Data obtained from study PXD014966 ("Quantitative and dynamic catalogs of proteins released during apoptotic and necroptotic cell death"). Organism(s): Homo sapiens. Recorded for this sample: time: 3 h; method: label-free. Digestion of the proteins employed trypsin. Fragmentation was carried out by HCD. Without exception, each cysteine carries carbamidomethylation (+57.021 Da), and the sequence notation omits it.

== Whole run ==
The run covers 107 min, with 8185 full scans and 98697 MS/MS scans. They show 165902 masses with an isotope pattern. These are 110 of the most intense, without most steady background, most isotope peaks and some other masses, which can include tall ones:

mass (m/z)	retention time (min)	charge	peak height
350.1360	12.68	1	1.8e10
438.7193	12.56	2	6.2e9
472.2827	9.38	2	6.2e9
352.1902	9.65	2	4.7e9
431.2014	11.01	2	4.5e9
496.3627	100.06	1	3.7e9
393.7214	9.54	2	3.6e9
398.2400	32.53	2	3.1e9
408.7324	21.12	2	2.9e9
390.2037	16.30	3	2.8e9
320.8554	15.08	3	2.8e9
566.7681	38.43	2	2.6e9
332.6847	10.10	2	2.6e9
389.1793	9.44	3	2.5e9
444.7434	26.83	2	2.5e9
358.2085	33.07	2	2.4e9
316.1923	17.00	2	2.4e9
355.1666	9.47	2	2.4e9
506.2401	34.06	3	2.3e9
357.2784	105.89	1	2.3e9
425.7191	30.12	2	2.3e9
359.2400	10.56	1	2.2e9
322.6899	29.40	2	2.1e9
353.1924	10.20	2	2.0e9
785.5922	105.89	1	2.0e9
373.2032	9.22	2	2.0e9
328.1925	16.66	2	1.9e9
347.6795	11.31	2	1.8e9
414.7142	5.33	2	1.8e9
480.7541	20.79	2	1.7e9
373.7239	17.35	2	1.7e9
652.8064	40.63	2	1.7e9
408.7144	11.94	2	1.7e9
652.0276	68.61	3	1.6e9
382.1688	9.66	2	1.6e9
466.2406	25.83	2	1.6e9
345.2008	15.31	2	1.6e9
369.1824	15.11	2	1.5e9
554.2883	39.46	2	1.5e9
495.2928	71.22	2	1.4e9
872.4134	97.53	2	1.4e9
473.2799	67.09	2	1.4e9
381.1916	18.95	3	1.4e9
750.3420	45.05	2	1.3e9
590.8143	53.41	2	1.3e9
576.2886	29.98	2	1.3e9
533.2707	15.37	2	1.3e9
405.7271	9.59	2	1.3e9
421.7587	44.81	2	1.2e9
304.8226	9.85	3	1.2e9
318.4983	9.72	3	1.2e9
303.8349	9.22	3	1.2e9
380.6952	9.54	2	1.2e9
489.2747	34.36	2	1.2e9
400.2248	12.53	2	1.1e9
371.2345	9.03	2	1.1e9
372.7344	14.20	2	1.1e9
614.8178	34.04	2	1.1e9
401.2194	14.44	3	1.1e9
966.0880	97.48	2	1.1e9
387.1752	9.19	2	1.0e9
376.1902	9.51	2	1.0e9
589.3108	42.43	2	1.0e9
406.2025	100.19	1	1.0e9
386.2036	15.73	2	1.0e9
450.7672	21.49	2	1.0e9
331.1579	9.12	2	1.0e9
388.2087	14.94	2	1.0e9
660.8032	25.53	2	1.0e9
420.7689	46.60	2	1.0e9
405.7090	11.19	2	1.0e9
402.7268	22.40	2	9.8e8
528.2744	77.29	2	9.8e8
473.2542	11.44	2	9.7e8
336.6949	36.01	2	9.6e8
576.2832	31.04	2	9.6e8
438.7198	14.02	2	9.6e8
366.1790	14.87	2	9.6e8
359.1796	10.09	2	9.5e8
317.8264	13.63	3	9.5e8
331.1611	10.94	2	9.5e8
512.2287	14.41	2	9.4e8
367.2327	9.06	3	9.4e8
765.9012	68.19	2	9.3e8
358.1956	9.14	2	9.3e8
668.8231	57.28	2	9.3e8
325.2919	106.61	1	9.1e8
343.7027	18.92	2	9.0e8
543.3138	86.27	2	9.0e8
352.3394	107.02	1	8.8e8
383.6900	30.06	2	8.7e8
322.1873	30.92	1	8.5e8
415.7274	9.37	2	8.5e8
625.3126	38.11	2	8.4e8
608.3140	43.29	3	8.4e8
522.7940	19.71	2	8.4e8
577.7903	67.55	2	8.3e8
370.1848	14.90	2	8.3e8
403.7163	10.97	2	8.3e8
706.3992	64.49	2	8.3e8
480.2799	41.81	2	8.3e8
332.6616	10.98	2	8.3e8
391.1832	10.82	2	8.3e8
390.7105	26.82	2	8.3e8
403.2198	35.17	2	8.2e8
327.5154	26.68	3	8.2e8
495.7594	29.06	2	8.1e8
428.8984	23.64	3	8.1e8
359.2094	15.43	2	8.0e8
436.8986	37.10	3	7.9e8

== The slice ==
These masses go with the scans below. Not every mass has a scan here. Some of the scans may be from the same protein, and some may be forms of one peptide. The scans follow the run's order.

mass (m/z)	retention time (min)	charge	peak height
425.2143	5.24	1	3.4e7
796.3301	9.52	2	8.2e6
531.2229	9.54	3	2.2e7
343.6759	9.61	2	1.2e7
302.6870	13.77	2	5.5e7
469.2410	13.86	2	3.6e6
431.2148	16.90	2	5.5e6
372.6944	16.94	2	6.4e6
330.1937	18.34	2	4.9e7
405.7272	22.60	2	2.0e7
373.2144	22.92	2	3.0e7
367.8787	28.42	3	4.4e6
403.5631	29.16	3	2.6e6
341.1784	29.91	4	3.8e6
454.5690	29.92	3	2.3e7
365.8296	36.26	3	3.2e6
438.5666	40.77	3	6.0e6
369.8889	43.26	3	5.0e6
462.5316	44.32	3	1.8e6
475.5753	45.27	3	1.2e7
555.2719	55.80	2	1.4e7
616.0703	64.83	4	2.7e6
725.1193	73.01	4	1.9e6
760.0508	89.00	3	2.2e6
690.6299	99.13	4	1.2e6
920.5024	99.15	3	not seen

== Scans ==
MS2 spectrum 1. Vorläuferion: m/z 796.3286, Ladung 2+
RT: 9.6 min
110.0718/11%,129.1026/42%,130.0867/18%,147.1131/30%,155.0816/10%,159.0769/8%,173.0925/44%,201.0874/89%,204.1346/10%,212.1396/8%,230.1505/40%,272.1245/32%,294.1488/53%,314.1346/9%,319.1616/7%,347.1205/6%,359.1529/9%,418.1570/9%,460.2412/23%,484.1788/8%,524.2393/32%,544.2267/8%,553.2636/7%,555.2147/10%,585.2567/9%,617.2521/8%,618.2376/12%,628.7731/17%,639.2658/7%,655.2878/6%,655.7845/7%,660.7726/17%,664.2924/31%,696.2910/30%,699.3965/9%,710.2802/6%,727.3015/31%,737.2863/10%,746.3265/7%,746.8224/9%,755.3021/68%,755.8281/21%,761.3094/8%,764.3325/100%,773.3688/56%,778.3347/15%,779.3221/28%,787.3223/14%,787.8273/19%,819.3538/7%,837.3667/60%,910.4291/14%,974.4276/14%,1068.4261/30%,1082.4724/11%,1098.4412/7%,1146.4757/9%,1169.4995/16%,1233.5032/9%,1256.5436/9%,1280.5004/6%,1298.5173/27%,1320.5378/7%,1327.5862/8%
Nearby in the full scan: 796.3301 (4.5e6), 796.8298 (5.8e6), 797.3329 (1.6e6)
Possible identities:
1. AEASSGDHPTDTEM(+15.99)K, probability 99%
Source protein: Peptidyl-prolyl cis-trans isomerase FKBP4 (FKBP4, Q02790)
Fragment annotation:
- 147.1131: y_1
- 294.1488: y_2
- 524.2393: y_4
- 639.2658: y_5
- 837.3667: y_7
- 974.4276: y_8
- 1146.4757: y_10
- 1233.5032: y_11
- 617.2521: y_11^2
- 1320.5378: y_12
- 660.7726: y_12^2
- 696.2910: y_13^2
- 201.0874: b_2
- 272.1245: b_3
- 359.1529: b_4
- 618.2376: b_7
- 755.3021: b_8
- 1068.4261: b_11
- 1298.5173: b_13
- 129.1026: y_1-H2O
- 130.0867: y_1-NH3
- 230.1505: y_2-CH4SO
- 460.2412: y_4-CH4SO
- 773.3688: y_7-CH4SO
- 819.3538: y_7-H2O
- 910.4291: y_8-CH4SO
- 1082.4724: y_10-CH4SO
- 585.2567: y_11-CH4SO^2
- 1256.5436: y_12-CH4SO
- 628.7731: y_12-CH4SO^2
- 1327.5862: y_13-CH4SO
- 664.2924: y_13-CH4SO^2
- 737.2863: b_8-H2O
- 1280.5004: b_13-H2O
- 173.0925: a_2
- 727.3015: a_8
- 764.3325: p-CH4SO^2
- 787.3223: p-H2O^2
- 159.0769: int. AS
- 314.1346: int. PTD
- 347.1205: int. SSGD
- 544.2267: int. PTDTE
- 110.0718: imm H
- 787.8273: p-H2O^2 13C

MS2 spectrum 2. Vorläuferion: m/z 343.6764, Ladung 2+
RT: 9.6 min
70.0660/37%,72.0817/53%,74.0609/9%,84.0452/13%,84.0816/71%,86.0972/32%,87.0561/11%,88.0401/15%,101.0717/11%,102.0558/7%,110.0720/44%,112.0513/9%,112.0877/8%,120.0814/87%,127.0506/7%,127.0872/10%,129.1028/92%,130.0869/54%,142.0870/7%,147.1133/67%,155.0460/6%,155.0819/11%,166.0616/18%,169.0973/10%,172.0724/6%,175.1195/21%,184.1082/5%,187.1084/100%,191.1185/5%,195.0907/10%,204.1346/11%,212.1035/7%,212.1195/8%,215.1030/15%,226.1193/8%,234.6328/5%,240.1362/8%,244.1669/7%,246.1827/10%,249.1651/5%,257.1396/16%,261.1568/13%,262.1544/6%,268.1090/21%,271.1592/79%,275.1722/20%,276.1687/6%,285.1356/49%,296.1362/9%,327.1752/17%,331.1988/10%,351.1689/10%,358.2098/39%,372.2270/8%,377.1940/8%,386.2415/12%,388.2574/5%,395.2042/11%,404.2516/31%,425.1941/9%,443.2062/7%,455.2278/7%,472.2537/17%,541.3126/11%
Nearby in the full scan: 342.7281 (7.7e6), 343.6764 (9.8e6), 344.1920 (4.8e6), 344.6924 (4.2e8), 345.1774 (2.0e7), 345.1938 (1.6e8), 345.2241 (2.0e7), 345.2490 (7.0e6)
Possible identities:
1. DVNPGGK, probability 90%
Source protein: Serine/arginine repetitive matrix protein 2 (SRRM2, Q9UQ35)
Fragment annotation:
- 147.1133: y_1
- 204.1346: y_2
- 261.1568: y_3
- 358.2098: y_4
- 472.2537: y_5
- 215.1030: b_2
- 129.1028: y_1-H2O
- 130.0869: y_1-NH3
- 455.2278: y_5-NH3
- 88.0401: a_1
- 187.1084: a_2
- 212.1035: int. PGG
- 70.0660: imm P
- 72.0817: imm V
- 84.0816: imm K-NH3
- 87.0561: imm N

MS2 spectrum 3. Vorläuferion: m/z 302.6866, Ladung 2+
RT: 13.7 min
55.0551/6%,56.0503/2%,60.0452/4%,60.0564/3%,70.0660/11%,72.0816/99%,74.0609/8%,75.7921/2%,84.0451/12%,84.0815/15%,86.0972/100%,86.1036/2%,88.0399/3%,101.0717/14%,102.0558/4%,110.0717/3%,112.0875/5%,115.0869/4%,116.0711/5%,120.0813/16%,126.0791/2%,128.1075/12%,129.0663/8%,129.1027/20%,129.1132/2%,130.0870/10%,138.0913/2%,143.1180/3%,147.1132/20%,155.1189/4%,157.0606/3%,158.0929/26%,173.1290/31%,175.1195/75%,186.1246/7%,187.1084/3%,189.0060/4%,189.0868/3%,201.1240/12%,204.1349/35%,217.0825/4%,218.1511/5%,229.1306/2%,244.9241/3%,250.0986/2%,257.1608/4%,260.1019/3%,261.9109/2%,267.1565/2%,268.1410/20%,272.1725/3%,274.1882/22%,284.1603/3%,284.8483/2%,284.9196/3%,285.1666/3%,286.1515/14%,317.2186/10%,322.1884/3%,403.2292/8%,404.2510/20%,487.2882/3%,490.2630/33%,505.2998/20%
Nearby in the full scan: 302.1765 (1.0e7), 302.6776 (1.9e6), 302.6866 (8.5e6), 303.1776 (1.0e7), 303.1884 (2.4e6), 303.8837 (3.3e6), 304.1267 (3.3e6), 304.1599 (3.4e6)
Possible identities: unassigned

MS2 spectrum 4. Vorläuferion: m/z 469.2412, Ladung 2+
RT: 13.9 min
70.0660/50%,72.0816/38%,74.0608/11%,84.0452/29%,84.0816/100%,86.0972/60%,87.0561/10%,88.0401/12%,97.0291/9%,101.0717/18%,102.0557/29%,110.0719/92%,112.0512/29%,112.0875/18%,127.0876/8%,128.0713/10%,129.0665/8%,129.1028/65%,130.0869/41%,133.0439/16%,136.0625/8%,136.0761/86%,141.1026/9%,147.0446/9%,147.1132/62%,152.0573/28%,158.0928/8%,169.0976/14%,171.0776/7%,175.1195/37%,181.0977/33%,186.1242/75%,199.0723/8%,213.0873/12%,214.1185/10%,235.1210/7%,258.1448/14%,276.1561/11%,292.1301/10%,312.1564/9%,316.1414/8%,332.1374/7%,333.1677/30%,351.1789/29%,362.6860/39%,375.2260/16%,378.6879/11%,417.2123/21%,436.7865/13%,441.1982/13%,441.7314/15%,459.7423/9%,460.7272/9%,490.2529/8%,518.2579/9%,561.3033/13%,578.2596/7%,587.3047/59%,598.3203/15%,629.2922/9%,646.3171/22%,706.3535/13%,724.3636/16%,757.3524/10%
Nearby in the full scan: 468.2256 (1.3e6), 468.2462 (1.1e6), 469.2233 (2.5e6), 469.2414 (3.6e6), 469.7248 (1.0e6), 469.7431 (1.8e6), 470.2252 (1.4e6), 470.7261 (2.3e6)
Possible identities:
1. NVHPDVEK, probability 99%
Source protein: Utrophin (UTRN, P46939)
Fragment annotation:
- 147.1132: y_1
- 276.1561: y_2
- 375.2260: y_3
- 490.2529: y_4
- 587.3047: y_5
- 724.3636: y_6
- 362.6860: y_6^2
- 214.1185: b_2
- 351.1789: b_3
- 129.1028: y_1-H2O
- 130.0869: y_1-NH3
- 258.1448: y_2-H2O
- 706.3535: y_6-H2O
- 333.1677: b_3-H2O
- 87.0561: a_1
- 186.1242: a_2
- 460.7272: p-NH3^2
- 213.0873: int. PD
- 235.1210: int. HP
- 312.1564: int. PDV
- 441.1982: int. PDVE
- 70.0660: imm P
- 72.0816: imm V
- 84.0452: imm E-H2O
- 84.0816: imm K-NH3
- 88.0401: imm D
- 102.0557: imm E
- 110.0719: imm H

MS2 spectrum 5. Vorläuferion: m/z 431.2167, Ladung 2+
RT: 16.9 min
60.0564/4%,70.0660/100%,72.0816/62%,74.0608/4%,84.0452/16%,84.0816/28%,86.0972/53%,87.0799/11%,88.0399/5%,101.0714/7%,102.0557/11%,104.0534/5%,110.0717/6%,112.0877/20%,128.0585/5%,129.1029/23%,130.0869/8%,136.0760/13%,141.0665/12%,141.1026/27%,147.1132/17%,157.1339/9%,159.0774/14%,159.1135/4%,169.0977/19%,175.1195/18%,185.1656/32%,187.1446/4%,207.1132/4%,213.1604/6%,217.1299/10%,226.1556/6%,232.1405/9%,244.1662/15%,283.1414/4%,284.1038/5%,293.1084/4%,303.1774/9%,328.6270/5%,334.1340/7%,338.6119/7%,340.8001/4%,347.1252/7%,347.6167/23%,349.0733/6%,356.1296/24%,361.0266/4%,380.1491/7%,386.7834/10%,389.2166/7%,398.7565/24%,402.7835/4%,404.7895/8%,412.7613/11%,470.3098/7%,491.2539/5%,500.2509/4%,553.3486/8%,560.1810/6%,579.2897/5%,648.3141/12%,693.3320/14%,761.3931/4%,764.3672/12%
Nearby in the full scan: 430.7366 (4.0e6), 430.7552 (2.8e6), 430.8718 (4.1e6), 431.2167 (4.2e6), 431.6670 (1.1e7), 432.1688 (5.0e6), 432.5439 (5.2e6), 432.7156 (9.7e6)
Possible identities:
1. PANFEQR, probability 75%
Source protein: Utrophin (UTRN, P46939) (or a close relative), if the peptide is right
Fragment annotation:
- 175.1195: y_1
- 303.1774: y_2
- 579.2897: y_4
- 693.3320: y_5
- 764.3672: y_6
- 169.0977: b_2
- 283.1414: b_3
- 141.1026: a_2
- 70.0660: imm P
- 84.0452: imm E-H2O
- 101.0714: imm Q
- 102.0557: imm E
- 112.0877: imm R-NH3

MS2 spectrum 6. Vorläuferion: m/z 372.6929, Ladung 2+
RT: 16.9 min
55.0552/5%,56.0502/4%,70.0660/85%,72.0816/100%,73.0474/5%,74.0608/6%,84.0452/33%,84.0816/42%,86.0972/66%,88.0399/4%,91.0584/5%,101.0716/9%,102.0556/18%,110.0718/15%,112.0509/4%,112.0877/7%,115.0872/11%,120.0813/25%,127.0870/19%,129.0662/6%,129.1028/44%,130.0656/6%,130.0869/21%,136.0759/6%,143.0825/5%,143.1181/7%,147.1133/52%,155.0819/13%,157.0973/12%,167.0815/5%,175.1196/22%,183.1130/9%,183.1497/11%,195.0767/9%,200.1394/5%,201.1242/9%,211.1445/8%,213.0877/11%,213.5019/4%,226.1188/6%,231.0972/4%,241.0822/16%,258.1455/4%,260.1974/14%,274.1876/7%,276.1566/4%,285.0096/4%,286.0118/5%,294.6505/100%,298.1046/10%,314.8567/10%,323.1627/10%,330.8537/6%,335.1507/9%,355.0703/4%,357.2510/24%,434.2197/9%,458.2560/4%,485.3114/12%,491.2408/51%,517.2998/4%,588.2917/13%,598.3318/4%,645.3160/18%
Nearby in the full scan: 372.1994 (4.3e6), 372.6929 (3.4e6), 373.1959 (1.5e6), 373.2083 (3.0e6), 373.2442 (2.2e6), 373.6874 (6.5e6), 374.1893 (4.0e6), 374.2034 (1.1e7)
Possible identities:
1. VGPGVCR, probability 90%
Source protein: WD repeat-containing protein 74 (WDR74, Q6RFH5)
Fragment annotation:
- 175.1196: y_1
- 335.1507: y_2
- 434.2197: y_3
- 491.2408: y_4
- 588.2917: y_5
- 294.6505: y_5^2
- 645.3160: y_6
- 323.1627: y_6^2
- 157.0973: b_2
- 129.1028: a_2
- 127.0870: int. GP-CO
- 155.0819: int. GP
- 70.0660: imm P
- 72.0816: imm V
- 112.0877: imm R-NH3

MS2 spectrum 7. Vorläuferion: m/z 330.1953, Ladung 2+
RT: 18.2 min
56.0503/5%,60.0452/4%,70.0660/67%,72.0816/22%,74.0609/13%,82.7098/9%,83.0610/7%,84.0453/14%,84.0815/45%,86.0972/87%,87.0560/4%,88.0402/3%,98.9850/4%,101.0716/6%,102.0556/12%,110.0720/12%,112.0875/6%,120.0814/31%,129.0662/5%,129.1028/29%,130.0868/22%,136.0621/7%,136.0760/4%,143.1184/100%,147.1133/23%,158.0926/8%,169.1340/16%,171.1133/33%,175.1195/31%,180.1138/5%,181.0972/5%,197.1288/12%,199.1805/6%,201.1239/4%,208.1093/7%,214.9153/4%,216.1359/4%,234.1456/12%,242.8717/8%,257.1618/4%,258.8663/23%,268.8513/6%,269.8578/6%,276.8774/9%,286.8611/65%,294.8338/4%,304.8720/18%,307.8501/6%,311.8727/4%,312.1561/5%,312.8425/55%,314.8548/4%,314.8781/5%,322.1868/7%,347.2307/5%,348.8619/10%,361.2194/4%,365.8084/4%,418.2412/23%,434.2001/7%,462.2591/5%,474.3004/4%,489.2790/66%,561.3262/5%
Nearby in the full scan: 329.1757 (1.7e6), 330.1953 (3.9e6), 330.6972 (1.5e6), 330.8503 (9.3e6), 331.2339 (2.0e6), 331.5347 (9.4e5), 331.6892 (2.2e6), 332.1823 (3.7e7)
Possible identities:
1. GLAGSVR, probability 85%
Source protein: WD repeat-containing protein 74 (WDR74, Q6RFH5) (or a close relative)
Fragment annotation:
- 175.1195: y_1
- 361.2194: y_3
- 418.2412: y_4
- 489.2790: y_5
- 171.1133: b_2
- 158.0926: y_1-NH3
- 257.1618: y_2-NH3
- 143.1184: a_2
- 60.0452: imm S
- 72.0816: imm V
- 86.0972: imm L/I
- 112.0875: imm R-NH3

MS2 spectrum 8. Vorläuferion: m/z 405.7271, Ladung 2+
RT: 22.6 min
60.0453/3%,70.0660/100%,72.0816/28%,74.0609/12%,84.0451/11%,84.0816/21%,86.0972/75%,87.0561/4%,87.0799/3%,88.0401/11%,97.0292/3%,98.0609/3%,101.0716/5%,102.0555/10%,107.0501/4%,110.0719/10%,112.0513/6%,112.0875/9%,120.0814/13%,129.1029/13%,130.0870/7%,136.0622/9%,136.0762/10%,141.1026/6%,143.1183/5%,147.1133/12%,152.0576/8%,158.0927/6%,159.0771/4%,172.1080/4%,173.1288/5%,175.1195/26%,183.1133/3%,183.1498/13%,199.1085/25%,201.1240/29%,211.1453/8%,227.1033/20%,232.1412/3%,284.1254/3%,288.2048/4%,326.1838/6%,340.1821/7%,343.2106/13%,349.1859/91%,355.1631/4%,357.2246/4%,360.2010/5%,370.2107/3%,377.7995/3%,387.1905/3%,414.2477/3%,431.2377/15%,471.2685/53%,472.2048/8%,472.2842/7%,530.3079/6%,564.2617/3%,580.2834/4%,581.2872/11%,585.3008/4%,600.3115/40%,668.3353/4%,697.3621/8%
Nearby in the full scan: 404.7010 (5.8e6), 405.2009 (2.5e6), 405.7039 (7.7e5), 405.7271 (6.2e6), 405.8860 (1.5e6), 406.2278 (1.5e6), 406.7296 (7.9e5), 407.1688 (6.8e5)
Possible identities:
1. LPEGAPAR, probability 99%
Source protein: Kelch repeat and BTB domain-containing protein 11 (KBTBD11, O94819)
Fragment annotation:
- 175.1195: y_1
- 343.2106: y_3
- 414.2477: y_4
- 471.2685: y_5
- 600.3115: y_6
- 697.3621: y_7
- 349.1859: y_7^2
- 211.1453: b_2
- 158.0927: y_1-NH3
- 326.1838: y_3-NH3
- 183.1498: a_2
- 199.1085: int. PE-CO
- 227.1033: int. PE
- 284.1254: int. PEG
- 355.1631: int. PEGA
- 70.0660: imm P
- 84.0451: imm E-H2O
- 86.0972: imm L/I
- 102.0555: imm E
- 112.0875: imm R-NH3

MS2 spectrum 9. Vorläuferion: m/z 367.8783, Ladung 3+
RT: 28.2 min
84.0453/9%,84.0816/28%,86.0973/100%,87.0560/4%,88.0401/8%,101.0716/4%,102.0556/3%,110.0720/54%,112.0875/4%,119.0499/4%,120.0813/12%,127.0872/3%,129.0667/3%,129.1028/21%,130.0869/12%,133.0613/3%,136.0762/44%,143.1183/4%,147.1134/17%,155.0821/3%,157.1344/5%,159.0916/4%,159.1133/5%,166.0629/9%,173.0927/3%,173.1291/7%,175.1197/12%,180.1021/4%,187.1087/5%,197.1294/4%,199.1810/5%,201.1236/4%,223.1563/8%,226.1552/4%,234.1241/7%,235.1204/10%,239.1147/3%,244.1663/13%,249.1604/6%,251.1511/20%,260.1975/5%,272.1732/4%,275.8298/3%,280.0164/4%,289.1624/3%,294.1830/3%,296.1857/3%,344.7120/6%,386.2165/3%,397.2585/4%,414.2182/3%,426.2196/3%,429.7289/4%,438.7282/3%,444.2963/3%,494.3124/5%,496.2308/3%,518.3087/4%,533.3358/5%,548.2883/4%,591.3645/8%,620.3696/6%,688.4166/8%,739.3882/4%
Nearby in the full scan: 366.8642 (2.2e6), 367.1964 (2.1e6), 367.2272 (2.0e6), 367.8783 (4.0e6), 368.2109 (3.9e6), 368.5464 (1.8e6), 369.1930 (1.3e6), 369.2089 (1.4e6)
Possible identities:
1. YLHPPPHLK, probability 99%
Source protein: Muscleblind-like protein 1 (MBNL1, Q9NR56) (or a close relative)
Fragment annotation:
- 147.1134: y_1
- 260.1975: y_2
- 397.2585: y_3
- 494.3124: y_4
- 591.3645: y_5
- 296.1857: y_5^2
- 688.4166: y_6
- 344.7120: y_6^2
- 275.8298: y_7^3
- 414.2182: b_3
- 129.1028: y_1-H2O
- 130.0869: y_1-NH3
- 249.1604: a_2
- 386.2165: a_3
- 223.1563: int. LH-CO
- 235.1204: int. HP
- 251.1511: int. LH
- 84.0816: imm K-NH3
- 86.0973: imm L/I
- 110.0720: imm H
- 136.0762: imm Y

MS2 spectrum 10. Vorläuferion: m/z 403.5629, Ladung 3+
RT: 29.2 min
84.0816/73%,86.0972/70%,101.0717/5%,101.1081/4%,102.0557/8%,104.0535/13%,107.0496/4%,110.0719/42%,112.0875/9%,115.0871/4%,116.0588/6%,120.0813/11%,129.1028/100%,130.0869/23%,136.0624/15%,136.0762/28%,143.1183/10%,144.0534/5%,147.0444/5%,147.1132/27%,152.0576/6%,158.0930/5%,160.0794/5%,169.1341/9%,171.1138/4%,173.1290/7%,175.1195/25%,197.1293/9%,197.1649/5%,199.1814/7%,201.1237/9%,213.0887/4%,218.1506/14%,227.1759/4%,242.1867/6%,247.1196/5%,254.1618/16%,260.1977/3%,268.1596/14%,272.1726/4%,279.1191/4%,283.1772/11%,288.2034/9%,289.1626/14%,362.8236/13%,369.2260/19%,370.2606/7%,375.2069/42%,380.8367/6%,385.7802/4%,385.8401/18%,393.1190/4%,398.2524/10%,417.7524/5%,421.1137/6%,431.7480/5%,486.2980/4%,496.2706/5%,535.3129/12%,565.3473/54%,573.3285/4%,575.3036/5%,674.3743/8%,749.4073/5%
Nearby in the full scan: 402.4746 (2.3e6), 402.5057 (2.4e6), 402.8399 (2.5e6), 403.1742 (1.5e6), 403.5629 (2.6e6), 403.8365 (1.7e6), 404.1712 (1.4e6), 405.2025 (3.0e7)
Possible identities:
1. RQIHVDIEAK, probability 99%
Source protein: Utrophin (UTRN, P46939)
Fragment annotation:
- 147.1132: y_1
- 218.1506: y_2
- 575.3036: y_5
- 674.3743: y_6
- 398.2524: b_3
- 535.3129: b_4
- 268.1596: b_4^2
- 749.4073: b_6
- 375.2069: b_6^2
- 431.7480: b_7^2
- 496.2706: b_8^2
- 129.1028: y_1-H2O
- 130.0869: y_1-NH3
- 201.1237: y_2-NH3
- 370.2606: a_3
- 84.0816: imm K-NH3
- 86.0972: imm L/I
- 101.0717: imm Q
- 101.1081: imm K
- 102.0557: imm E
- 110.0719: imm H
- 112.0875: imm R-NH3

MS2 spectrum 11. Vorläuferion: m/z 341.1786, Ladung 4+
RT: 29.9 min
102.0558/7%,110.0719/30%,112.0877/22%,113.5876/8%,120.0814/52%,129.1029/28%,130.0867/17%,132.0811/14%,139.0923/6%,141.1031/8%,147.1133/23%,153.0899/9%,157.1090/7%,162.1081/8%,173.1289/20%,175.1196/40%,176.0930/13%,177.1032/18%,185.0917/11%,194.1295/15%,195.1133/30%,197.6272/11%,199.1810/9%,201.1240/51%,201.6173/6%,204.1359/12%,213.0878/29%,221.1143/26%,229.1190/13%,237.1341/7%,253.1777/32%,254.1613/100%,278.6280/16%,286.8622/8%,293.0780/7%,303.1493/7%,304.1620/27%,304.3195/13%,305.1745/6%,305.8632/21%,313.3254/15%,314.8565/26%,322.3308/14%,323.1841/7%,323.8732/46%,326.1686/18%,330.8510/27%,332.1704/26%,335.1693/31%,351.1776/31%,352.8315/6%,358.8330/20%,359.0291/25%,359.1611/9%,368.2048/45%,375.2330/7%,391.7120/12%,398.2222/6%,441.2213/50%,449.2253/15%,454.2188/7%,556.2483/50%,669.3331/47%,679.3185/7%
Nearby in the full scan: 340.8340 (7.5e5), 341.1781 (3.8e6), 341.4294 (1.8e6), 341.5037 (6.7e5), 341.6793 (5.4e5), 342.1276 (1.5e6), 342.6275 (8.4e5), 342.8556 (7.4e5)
Possible identities:
1. RPNPDILDHER, probability 99%
Source protein: Serine/arginine repetitive matrix protein 2 (SRRM2, Q9UQ35)
Fragment annotation:
- 175.1196: y_1
- 304.1620: y_2
- 441.2213: y_3
- 221.1143: y_3^2
- 556.2483: y_4
- 278.6280: y_4^2
- 669.3331: y_5
- 335.1693: y_5^2
- 391.7120: y_6^2
- 449.2253: y_7^2
- 332.1704: y_8^3
- 254.1613: b_2
- 368.2048: b_3
- 157.1090: y_1-H2O
- 326.1686: y_5-H2O^2
- 237.1341: b_2-NH3
- 351.1776: b_3-NH3
- 176.0930: b_3-NH3^2
- 185.0917: int. PD-CO
- 201.1240: int. DI-CO
- 213.0878: int. PD
- 229.1190: int. DI
- 102.0558: imm E
- 110.0719: imm H
- 112.0877: imm R-NH3

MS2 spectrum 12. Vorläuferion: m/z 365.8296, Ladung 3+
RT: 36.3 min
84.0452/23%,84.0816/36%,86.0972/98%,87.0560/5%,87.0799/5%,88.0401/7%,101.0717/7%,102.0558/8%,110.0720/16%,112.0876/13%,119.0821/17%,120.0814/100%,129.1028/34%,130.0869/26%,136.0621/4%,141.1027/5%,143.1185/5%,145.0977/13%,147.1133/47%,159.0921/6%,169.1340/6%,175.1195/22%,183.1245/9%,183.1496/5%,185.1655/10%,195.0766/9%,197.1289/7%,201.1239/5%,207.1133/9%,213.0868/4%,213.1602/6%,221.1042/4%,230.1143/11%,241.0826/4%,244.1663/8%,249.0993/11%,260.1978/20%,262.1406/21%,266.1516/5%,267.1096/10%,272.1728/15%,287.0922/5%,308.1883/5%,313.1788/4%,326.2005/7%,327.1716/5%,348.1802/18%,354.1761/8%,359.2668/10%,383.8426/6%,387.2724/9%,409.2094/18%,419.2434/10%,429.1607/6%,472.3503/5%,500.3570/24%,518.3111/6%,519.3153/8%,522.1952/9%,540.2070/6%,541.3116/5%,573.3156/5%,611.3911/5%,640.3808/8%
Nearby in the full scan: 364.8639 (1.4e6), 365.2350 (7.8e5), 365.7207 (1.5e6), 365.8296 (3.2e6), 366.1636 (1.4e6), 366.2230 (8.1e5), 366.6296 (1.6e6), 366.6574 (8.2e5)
Possible identities:
1. EHGTDFFDK, probability 99%
Source protein: BRISC complex subunit Abraxas 2 (ABRAXAS2, Q15018)
Fragment annotation:
- 147.1133: y_1
- 262.1406: y_2
- 409.2094: y_3
- 267.1096: b_2
- 540.2070: b_5
- 129.1028: y_1-H2O
- 130.0869: y_1-NH3
- 249.0993: b_2-H2O
- 522.1952: b_5-H2O
- 102.0558: a_1
- 84.0452: imm E-H2O
- 84.0816: imm K-NH3
- 88.0401: imm D
- 110.0720: imm H
- 120.0814: imm F

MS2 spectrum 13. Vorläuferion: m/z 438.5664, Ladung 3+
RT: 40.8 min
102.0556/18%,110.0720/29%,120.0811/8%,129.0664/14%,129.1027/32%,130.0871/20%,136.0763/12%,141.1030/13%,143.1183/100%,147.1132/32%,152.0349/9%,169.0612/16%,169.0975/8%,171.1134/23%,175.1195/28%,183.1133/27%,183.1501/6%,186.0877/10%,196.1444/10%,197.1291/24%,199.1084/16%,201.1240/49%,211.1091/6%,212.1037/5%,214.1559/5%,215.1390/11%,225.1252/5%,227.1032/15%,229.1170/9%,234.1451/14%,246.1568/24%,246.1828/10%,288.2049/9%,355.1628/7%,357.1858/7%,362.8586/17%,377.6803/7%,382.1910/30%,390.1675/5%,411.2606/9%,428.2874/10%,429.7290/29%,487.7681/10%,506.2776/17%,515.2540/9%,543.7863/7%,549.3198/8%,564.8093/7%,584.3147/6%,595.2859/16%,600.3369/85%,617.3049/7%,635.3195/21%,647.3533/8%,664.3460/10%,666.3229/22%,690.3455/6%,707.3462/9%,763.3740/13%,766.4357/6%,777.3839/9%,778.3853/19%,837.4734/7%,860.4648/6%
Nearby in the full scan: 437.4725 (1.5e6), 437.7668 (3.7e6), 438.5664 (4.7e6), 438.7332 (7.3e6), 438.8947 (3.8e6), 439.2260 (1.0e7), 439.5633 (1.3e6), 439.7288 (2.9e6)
Possible identities:
1. GQPGHAYLETLK, probability 90%
Source protein: Utrophin (UTRN, P46939)
Fragment annotation:
- 147.1132: y_1
- 766.4357: y_6
- 837.4734: y_7
- 487.7681: y_8^2
- 564.8093: y_10^2
- 186.0877: b_2
- 129.1027: y_1-H2O
- 130.0871: y_1-NH3
- 169.0612: b_2-NH3
- 102.0556: imm E
- 110.0720: imm H
- 136.0763: imm Y

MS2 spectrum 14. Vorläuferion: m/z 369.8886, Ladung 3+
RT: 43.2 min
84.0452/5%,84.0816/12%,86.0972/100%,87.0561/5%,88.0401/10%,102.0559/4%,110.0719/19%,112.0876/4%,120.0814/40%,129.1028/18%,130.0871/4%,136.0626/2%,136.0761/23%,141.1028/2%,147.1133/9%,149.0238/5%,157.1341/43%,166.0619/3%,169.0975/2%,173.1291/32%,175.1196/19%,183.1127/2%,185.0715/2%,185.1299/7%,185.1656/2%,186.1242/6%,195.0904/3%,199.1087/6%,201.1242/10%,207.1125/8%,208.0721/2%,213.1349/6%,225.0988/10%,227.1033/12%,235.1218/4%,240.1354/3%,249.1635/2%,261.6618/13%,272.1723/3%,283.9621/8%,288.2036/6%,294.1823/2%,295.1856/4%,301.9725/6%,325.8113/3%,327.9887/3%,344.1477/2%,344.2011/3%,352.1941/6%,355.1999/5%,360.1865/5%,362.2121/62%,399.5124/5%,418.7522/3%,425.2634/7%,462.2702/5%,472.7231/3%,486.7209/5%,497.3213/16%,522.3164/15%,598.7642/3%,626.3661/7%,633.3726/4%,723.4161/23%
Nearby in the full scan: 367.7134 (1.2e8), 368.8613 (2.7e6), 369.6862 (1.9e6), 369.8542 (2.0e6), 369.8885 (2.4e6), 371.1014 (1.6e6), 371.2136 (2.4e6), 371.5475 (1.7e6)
Possible identities:
1. ALSLPEKPPR, probability 99%
Source protein: Kelch repeat and BTB domain-containing protein 11 (KBTBD11, O94819)
Fragment annotation:
- 175.1196: y_1
- 272.1723: y_2
- 497.3213: y_4
- 249.1635: y_4^2
- 626.3661: y_5
- 723.4161: y_6
- 362.2121: y_6^2
- 462.2702: y_8^2
- 185.1299: b_2
- 418.7522: b_8^2
- 157.1341: a_2
- 173.1291: int. LS-CO
- 183.1127: int. LS-H2O
- 199.1087: int. PE-CO
- 201.1242: int. LS
- 227.1033: int. PE
- 355.1999: int. PEK
- 84.0452: imm E-H2O
- 84.0816: imm K-NH3
- 86.0972: imm L/I
- 102.0559: imm E
- 112.0876: imm R-NH3

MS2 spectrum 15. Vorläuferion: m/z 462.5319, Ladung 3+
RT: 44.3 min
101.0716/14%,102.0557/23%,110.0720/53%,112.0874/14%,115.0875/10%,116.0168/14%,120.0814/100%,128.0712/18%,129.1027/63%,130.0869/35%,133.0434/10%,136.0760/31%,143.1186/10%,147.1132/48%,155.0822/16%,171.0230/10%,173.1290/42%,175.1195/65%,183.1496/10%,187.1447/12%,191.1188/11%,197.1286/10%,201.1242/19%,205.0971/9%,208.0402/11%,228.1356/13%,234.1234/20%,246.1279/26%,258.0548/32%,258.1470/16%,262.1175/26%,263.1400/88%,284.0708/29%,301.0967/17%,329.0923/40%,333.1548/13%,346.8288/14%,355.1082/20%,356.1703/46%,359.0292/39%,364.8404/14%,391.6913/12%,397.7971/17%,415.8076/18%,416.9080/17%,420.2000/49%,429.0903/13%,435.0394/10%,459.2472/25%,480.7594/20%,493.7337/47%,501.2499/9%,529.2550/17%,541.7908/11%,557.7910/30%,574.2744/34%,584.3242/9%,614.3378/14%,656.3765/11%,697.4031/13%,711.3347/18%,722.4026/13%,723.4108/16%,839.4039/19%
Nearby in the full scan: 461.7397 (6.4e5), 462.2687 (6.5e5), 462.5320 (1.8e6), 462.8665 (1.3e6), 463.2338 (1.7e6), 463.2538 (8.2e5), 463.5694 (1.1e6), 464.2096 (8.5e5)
Possible identities:
1. CN(-17.03)AAFGAHDFHR, probability 75%
Source protein: E3 ubiquitin-protein ligase BRE1B (RNF40, O75150), if the peptide is right
Fragment annotation:
- 175.1195: y_1
- 459.2472: y_3
- 574.2744: y_4
- 711.3347: y_5
- 356.1703: y_5^2
- 391.6913: y_6^2
- 420.2000: y_7^2
- 493.7337: y_8^2
- 529.2550: y_9^2
- 258.0548: b_2
- 329.0923: b_3
- 133.0434: a_1
- 301.0967: a_3
- 110.0720: imm H
- 112.0874: imm R-NH3
- 120.0814: imm F

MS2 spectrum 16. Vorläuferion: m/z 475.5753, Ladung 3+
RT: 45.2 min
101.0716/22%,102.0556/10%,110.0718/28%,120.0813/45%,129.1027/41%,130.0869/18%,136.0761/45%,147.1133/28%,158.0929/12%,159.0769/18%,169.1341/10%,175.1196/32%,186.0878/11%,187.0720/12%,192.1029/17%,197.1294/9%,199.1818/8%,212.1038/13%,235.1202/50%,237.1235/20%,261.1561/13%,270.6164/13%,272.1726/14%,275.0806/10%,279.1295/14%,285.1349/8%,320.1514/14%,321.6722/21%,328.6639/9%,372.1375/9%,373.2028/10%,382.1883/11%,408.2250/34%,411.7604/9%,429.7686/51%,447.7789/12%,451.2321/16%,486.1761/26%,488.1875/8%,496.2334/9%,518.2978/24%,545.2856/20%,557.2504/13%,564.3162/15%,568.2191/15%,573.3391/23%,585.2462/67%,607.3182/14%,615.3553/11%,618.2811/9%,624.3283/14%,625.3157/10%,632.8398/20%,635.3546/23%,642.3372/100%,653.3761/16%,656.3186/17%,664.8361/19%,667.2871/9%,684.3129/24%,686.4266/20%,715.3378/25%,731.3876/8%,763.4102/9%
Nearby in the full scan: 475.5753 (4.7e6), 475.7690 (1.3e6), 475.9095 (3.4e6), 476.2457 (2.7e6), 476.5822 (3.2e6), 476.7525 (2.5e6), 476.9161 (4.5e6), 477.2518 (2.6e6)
Possible identities:
1. VPNCNVVPHFNK, probability 99%
Source protein: NEDD8-activating enzyme E1 catalytic subunit (UBA3, Q8TBC4)
Fragment annotation:
- 147.1133: y_1
- 261.1561: y_2
- 408.2250: y_3
- 545.2856: y_4
- 642.3372: y_5
- 321.6722: y_5^2
- 197.1294: b_2
- 585.2462: b_5
- 684.3129: b_6
- 129.1027: y_1-H2O
- 130.0869: y_1-NH3
- 625.3157: y_5-NH3
- 568.2191: b_5-NH3
- 667.2871: b_6-NH3
- 169.1341: a_2
- 557.2504: a_5
- 656.3186: a_6
- 372.1375: int. PNC
- 382.1883: int. PHF
- 486.1761: int. PNCN
- 496.2334: int. PHFN
- 110.0718: imm H
- 120.0813: imm F
Apparently also in the isolation window: KIEFPPPNEEAR, 3+, precursor 476.25. Ions: y_1 175.1196, b_4 518.2978, b_5 615.3553, y_5 618.2811, y_6 715.3378

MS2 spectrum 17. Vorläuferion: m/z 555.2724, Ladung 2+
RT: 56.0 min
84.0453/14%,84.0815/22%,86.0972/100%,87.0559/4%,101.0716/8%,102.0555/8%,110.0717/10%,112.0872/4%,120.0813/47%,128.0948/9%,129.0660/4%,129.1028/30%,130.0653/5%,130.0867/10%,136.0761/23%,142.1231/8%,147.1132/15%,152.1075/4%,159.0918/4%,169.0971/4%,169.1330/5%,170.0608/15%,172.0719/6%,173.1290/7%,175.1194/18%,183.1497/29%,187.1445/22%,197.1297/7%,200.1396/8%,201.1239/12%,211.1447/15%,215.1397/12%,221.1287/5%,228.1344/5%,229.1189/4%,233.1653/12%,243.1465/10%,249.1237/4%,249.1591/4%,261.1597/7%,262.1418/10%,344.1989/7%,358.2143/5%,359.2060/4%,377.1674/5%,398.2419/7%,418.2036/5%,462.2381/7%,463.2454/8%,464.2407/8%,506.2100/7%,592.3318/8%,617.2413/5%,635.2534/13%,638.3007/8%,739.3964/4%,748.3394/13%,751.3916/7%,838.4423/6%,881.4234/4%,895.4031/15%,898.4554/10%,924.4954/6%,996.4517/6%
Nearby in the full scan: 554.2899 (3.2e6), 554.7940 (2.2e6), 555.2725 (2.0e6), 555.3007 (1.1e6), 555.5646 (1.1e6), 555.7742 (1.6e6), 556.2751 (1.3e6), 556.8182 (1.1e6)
Possible identities:
1. LTFLEEDDK, probability 99%
Source protein: Dipeptidyl peptidase 3 (DPP3, Q9NY33)
Fragment annotation:
- 147.1132: y_1
- 262.1418: y_2
- 377.1674: y_3
- 506.2100: y_4
- 635.2534: y_5
- 748.3394: y_6
- 895.4031: y_7
- 996.4517: y_8
- 215.1397: b_2
- 129.1028: y_1-H2O
- 130.0867: y_1-NH3
- 617.2413: y_5-H2O
- 197.1297: b_2-H2O
- 344.1989: b_3-H2O
- 187.1445: a_2
- 221.1287: int. TF-CO
- 233.1653: int. FL-CO
- 249.1237: int. TF
- 261.1597: int. FL
- 84.0453: imm E-H2O
- 84.0815: imm K-NH3
- 86.0972: imm L/I
- 102.0555: imm E
- 120.0813: imm F

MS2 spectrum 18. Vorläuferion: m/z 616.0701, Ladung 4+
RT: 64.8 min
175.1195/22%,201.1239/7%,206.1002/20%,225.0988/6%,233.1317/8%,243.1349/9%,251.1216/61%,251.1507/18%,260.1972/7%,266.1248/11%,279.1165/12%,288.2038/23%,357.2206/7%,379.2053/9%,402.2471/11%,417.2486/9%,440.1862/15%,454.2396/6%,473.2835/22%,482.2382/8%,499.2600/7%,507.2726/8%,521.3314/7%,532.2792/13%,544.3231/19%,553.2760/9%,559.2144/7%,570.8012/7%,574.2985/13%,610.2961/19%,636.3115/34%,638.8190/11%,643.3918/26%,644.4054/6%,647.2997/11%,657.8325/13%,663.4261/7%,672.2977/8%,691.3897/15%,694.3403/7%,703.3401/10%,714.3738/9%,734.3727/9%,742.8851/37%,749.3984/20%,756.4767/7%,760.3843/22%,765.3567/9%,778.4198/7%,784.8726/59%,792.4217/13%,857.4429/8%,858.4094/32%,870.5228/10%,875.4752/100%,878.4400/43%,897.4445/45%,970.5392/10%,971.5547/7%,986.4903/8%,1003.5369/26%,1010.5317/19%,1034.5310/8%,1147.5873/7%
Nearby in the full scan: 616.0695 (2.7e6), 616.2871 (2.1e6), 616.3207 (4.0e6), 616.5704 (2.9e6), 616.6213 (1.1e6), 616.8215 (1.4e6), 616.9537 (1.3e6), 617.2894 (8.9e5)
Possible identities:
1. IHQQELEVGISSHQPSFAALNR, probability 99%
Source protein: Utrophin (UTRN, P46939)
Fragment annotation:
- 175.1195: y_1
- 402.2471: y_3
- 473.2835: y_4
- 544.3231: y_5
- 691.3897: y_6
- 778.4198: y_7
- 875.4752: y_8
- 1003.5369: y_9
- 570.8012: y_10^2
- 657.8325: y_12^2
- 714.3738: y_13^2
- 742.8851: y_14^2
- 792.4217: y_15^2
- 251.1507: b_2
- 379.2053: b_3
- 507.2726: b_4
- 636.3115: b_5
- 749.3984: b_6
- 878.4400: b_7
- 1034.5310: b_9
- 734.3727: y_14-NH3^2
- 201.1239: int. IS
- 225.0988: int. SH
- 243.1349: int. EL
- 266.1248: int. HQ
- 440.1862: int. SSHQ
Apparently also in the isolation window: MFYEEHLHLDDEIR, 3+, precursor 616.29. Ions: b_2 279.1165, y_2 288.2038, y_3 417.2486, y_5 647.2997, y_6 760.3843, y_7 897.4445, y_8 1010.5317, y_9 1147.5873

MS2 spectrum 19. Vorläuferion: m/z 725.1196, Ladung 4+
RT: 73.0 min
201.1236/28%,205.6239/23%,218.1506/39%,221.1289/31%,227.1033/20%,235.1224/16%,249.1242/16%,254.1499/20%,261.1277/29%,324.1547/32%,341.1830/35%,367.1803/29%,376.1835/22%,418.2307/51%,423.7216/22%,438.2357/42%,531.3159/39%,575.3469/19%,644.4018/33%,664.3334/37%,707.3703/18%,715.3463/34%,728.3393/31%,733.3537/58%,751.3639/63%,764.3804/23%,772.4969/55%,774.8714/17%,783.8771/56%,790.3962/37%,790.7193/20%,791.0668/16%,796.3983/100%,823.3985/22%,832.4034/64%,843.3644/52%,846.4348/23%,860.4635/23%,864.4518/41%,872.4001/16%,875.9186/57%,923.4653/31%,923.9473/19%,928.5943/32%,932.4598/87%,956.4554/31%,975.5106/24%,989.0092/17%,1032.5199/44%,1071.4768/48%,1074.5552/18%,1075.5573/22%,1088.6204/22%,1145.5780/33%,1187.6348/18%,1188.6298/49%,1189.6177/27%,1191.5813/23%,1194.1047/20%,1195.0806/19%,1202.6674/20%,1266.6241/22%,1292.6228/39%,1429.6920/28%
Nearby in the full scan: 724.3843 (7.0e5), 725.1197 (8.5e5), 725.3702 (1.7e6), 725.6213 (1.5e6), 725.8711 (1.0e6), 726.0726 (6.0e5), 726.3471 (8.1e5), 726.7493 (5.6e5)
Possible identities:
1. GLPVGSPPESIISPHHTSEDSELIAEAK, probability 99%
Source protein: Utrophin (UTRN, P46939)
Fragment annotation:
- 218.1506: y_2
- 418.2307: y_4
- 531.3159: y_5
- 644.4018: y_6
- 975.5106: y_9
- 1191.5813: y_11
- 1292.6228: y_12
- 1429.6920: y_13
- 715.3463: y_13^2
- 783.8771: y_14^2
- 832.4034: y_15^2
- 875.9186: y_16^2
- 932.4598: y_17^2
- 989.0092: y_18^2
- 1032.5199: y_19^2
- 1145.5780: y_21^2
- 1194.1047: y_22^2
- 796.3983: y_22^3
- 201.1236: y_2-NH3
- 774.8714: y_14-H2O^2
- 823.3985: y_15-H2O^2
- 923.4653: y_17-H2O^2
- 923.9473: y_17-NH3^2
- 227.1033: int. PE
- 254.1499: int. PVG
- 324.1547: int. PPE
- 341.1830: int. PVGS
- 438.2357: int. PVGSP

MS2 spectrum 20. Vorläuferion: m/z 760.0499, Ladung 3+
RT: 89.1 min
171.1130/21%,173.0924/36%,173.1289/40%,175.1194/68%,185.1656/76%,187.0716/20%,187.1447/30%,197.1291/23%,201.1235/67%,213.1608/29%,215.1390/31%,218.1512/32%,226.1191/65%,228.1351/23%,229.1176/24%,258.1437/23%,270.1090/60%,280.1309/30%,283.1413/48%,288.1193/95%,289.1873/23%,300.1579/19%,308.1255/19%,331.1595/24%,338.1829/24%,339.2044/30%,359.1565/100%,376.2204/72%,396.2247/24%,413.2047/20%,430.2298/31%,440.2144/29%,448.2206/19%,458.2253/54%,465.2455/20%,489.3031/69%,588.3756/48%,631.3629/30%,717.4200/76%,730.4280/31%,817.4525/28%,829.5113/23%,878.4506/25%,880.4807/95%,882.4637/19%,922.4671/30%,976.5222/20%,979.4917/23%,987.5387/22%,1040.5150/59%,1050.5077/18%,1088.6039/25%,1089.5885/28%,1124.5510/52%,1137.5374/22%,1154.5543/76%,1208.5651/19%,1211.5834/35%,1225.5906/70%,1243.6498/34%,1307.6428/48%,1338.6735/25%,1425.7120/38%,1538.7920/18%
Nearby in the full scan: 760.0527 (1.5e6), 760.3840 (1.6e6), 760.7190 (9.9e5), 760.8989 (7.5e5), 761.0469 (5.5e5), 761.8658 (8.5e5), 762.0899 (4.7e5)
Possible identities:
1. ATDAVGPQLSLANCYEVLSAAK, probability 99%
Source protein: Kelch repeat and BTB domain-containing protein 11 (KBTBD11, O94819)
Fragment annotation:
- 218.1512: y_2
- 289.1873: y_3
- 376.2204: y_4
- 489.3031: y_5
- 588.3756: y_6
- 717.4200: y_7
- 880.4807: y_8
- 1040.5150: y_9
- 1154.5543: y_10
- 1225.5906: y_11
- 1338.6735: y_12
- 1425.7120: y_13
- 1538.7920: y_14
- 882.4637: y_16^2
- 173.0924: b_2
- 288.1193: b_3
- 359.1565: b_4
- 458.2253: b_5
- 201.1235: y_2-NH3
- 1137.5374: y_10-NH3
- 1208.5651: y_11-NH3
- 270.1090: b_3-H2O
- 440.2144: b_5-H2O
- 922.4671: b_10-H2O
- 331.1595: a_4
- 430.2298: a_5
- 171.1130: int. AV
- 185.1656: int. VL-CO
- 187.0716: int. DA
- 213.1608: int. VL
- 226.1191: int. PQ
- 228.1351: int. AVG
- 229.1176: int. EV
- 283.1413: int. GPQ
- 339.2044: int. PQL
- 396.2247: int. GPQL

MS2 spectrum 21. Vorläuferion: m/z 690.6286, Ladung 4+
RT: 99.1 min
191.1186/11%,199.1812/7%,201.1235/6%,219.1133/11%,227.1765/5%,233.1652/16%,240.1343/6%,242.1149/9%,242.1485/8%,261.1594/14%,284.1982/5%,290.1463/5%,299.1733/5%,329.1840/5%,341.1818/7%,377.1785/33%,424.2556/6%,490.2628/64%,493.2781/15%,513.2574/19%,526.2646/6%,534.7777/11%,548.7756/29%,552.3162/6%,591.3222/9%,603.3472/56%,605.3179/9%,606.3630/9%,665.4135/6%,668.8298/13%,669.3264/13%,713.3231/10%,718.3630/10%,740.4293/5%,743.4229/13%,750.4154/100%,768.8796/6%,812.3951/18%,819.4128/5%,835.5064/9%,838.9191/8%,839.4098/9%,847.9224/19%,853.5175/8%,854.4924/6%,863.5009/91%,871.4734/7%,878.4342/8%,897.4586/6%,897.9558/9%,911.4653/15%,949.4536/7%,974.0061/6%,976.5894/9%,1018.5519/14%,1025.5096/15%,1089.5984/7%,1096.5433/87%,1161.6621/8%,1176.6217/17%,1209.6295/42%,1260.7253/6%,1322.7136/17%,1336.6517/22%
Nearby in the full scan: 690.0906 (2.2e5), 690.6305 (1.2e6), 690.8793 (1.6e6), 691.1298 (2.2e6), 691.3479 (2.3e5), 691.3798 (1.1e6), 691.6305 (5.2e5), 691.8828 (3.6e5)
Possible identities:
1. GALGSIALLGLVGTTVCSAFQHLGW(+3.99)VK, probability 85%
Source protein: Glutathione S-transferase 3, mitochondrial (MGST3, O14880)
Fragment annotation:
- 493.2781: y_4
- 606.3630: y_5
- 743.4229: y_6
- 1018.5519: y_8
- 1089.5984: y_9
- 1176.6217: y_10
- 1336.6517: y_11
- 668.8298: y_11^2
- 718.3630: y_12^2
- 819.4128: y_14^2
- 847.9224: y_15^2
- 897.4586: y_16^2
- 242.1485: b_3
- 299.1733: b_4
- 853.5175: b_10
- 838.9191: y_15-H2O^2
- 839.4098: y_15-NH3^2
- 974.0061: y_18-NH3^2
- 552.3162: b_7-H2O
- 835.5064: b_10-H2O
- 284.1982: int. LLG
- 329.1840: int. ALGS
- 669.3264: y_11^2 13C
- 897.9558: y_16^2 13C

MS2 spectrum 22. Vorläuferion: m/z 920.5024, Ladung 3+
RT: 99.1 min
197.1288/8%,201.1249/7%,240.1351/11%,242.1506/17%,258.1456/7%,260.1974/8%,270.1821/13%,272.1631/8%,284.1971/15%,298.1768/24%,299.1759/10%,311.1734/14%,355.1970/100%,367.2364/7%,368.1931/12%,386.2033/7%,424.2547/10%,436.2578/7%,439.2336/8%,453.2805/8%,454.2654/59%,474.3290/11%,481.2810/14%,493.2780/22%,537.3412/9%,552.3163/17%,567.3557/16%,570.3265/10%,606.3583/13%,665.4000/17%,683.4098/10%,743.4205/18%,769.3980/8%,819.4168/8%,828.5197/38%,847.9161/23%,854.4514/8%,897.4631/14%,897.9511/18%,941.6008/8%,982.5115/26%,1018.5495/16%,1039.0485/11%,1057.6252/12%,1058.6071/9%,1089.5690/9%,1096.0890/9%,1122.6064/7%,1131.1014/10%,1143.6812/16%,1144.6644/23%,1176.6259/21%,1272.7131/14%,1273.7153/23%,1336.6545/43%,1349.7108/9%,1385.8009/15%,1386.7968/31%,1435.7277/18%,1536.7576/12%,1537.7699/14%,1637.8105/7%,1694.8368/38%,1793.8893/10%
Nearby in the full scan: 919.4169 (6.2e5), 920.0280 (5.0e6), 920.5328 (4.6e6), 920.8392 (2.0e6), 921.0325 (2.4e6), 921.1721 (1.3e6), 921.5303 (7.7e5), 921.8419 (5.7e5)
The same neutral mass as scan 21, at another charge and at about the same time. Recurring here: scan 21's y_5, y_6, y_8, y_10, y_11, y_14^2, y_15^2 and y_16^2.
Possible identities:
1. GALGSIALLGLVGTTVCSAFQHLGW(+3.99)VK, probability 90%
Source protein: Glutathione S-transferase 3, mitochondrial (MGST3, O14880)
Fragment annotation:
- 436.2578: y_3
- 493.2780: y_4
- 606.3583: y_5
- 743.4205: y_6
- 1018.5495: y_8
- 1089.5690: y_9
- 1176.6259: y_10
- 1336.6545: y_11
- 1435.7277: y_12
- 1536.7576: y_13
- 1637.8105: y_14
- 819.4168: y_14^2
- 1694.8368: y_15
- 847.9161: y_15^2
- 1793.8893: y_16
- 897.4631: y_16^2
- 982.5115: y_18^2
- 1039.0485: y_19^2
- 1131.1014: y_21^2
- 242.1506: b_3
- 299.1759: b_4
- 386.2033: b_5
- 570.3265: b_7
- 683.4098: b_8
- 854.4514: y_7-NH3
- 1122.6064: y_21-NH3^2
- 368.1931: b_5-H2O
- 481.2810: b_6-H2O
- 552.3163: b_7-H2O
- 665.4000: b_8-H2O
- 201.1249: int. SI
- 240.1351: int. LGS-H2O
- 258.1456: int. LGS
- 270.1821: int. GLV
- 272.1631: int. SIA
- 284.1971: int. LLG
- 1537.7699: y_13 13C

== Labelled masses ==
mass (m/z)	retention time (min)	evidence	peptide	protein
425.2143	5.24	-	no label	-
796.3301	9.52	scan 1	AEASSGDHPTDTEM(+15.99)K	FKBP4
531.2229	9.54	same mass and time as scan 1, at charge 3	AEASSGDHPTDTEM(+15.99)K	FKBP4
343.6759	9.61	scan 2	DVNPGGK	SRRM2
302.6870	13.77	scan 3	no label	-
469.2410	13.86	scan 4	NVHPDVEK	UTRN
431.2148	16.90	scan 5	PANFEQR (uncertain)	UTRN (or a close relative), if the peptide is right
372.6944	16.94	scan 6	VGPGVCR	WDR74
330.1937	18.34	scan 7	GLAGSVR	WDR74 (or a close relative)
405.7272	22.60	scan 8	LPEGAPAR	KBTBD11
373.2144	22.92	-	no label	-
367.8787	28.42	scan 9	YLHPPPHLK	MBNL1 (or a close relative)
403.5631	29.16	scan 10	RQIHVDIEAK	UTRN
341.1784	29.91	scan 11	RPNPDILDHER	SRRM2
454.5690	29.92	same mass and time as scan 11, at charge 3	RPNPDILDHER	SRRM2
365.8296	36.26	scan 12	EHGTDFFDK	ABRAXAS2
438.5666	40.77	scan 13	GQPGHAYLETLK	UTRN
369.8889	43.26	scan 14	ALSLPEKPPR	KBTBD11
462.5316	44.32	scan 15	CN(-17.03)AAFGAHDFHR (uncertain)	RNF40, if the peptide is right
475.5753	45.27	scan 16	VPNCNVVPHFNK	UBA3
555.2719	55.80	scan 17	LTFLEEDDK	DPP3
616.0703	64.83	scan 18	IHQQELEVGISSHQPSFAALNR	UTRN
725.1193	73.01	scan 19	GLPVGSPPESIISPHHTSEDSELIAEAK	UTRN
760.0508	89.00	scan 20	ATDAVGPQLSLANCYEVLSAAK	KBTBD11
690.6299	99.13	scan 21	GALGSIALLGLVGTTVCSAFQHLGW(+3.99)VK	MGST3
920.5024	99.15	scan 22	GALGSIALLGLVGTTVCSAFQHLGW(+3.99)VK	MGST3

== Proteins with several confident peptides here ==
- Scans 2 and 11: 2 peptides of Serine/arginine repetitive matrix protein 2 (SRRM2, Q9UQ35). These scans cover residues 52-62 and 102-108 of its 2752 residues.
- Scans 4, 10, 13, 18 and 19: 5 peptides of Utrophin (UTRN, P46939). These scans cover residues 680-689, 906-917, 977-984, 2016-2037 and 3292-3319 of its 3433 residues. Scan 5 may belong here too.
- Scans 6 and 7: 2 peptides of WD repeat-containing protein 74 (WDR74, Q6RFH5). These scans cover residues 129-135 and 267-273 of its 385 residues. 1 of the peptides could also come from a close relative.
- Scans 8, 14 and 20: 3 peptides of Kelch repeat and BTB domain-containing protein 11 (KBTBD11, O94819). These scans cover residues 223-244, 343-350 and 608-617 of its 623 residues.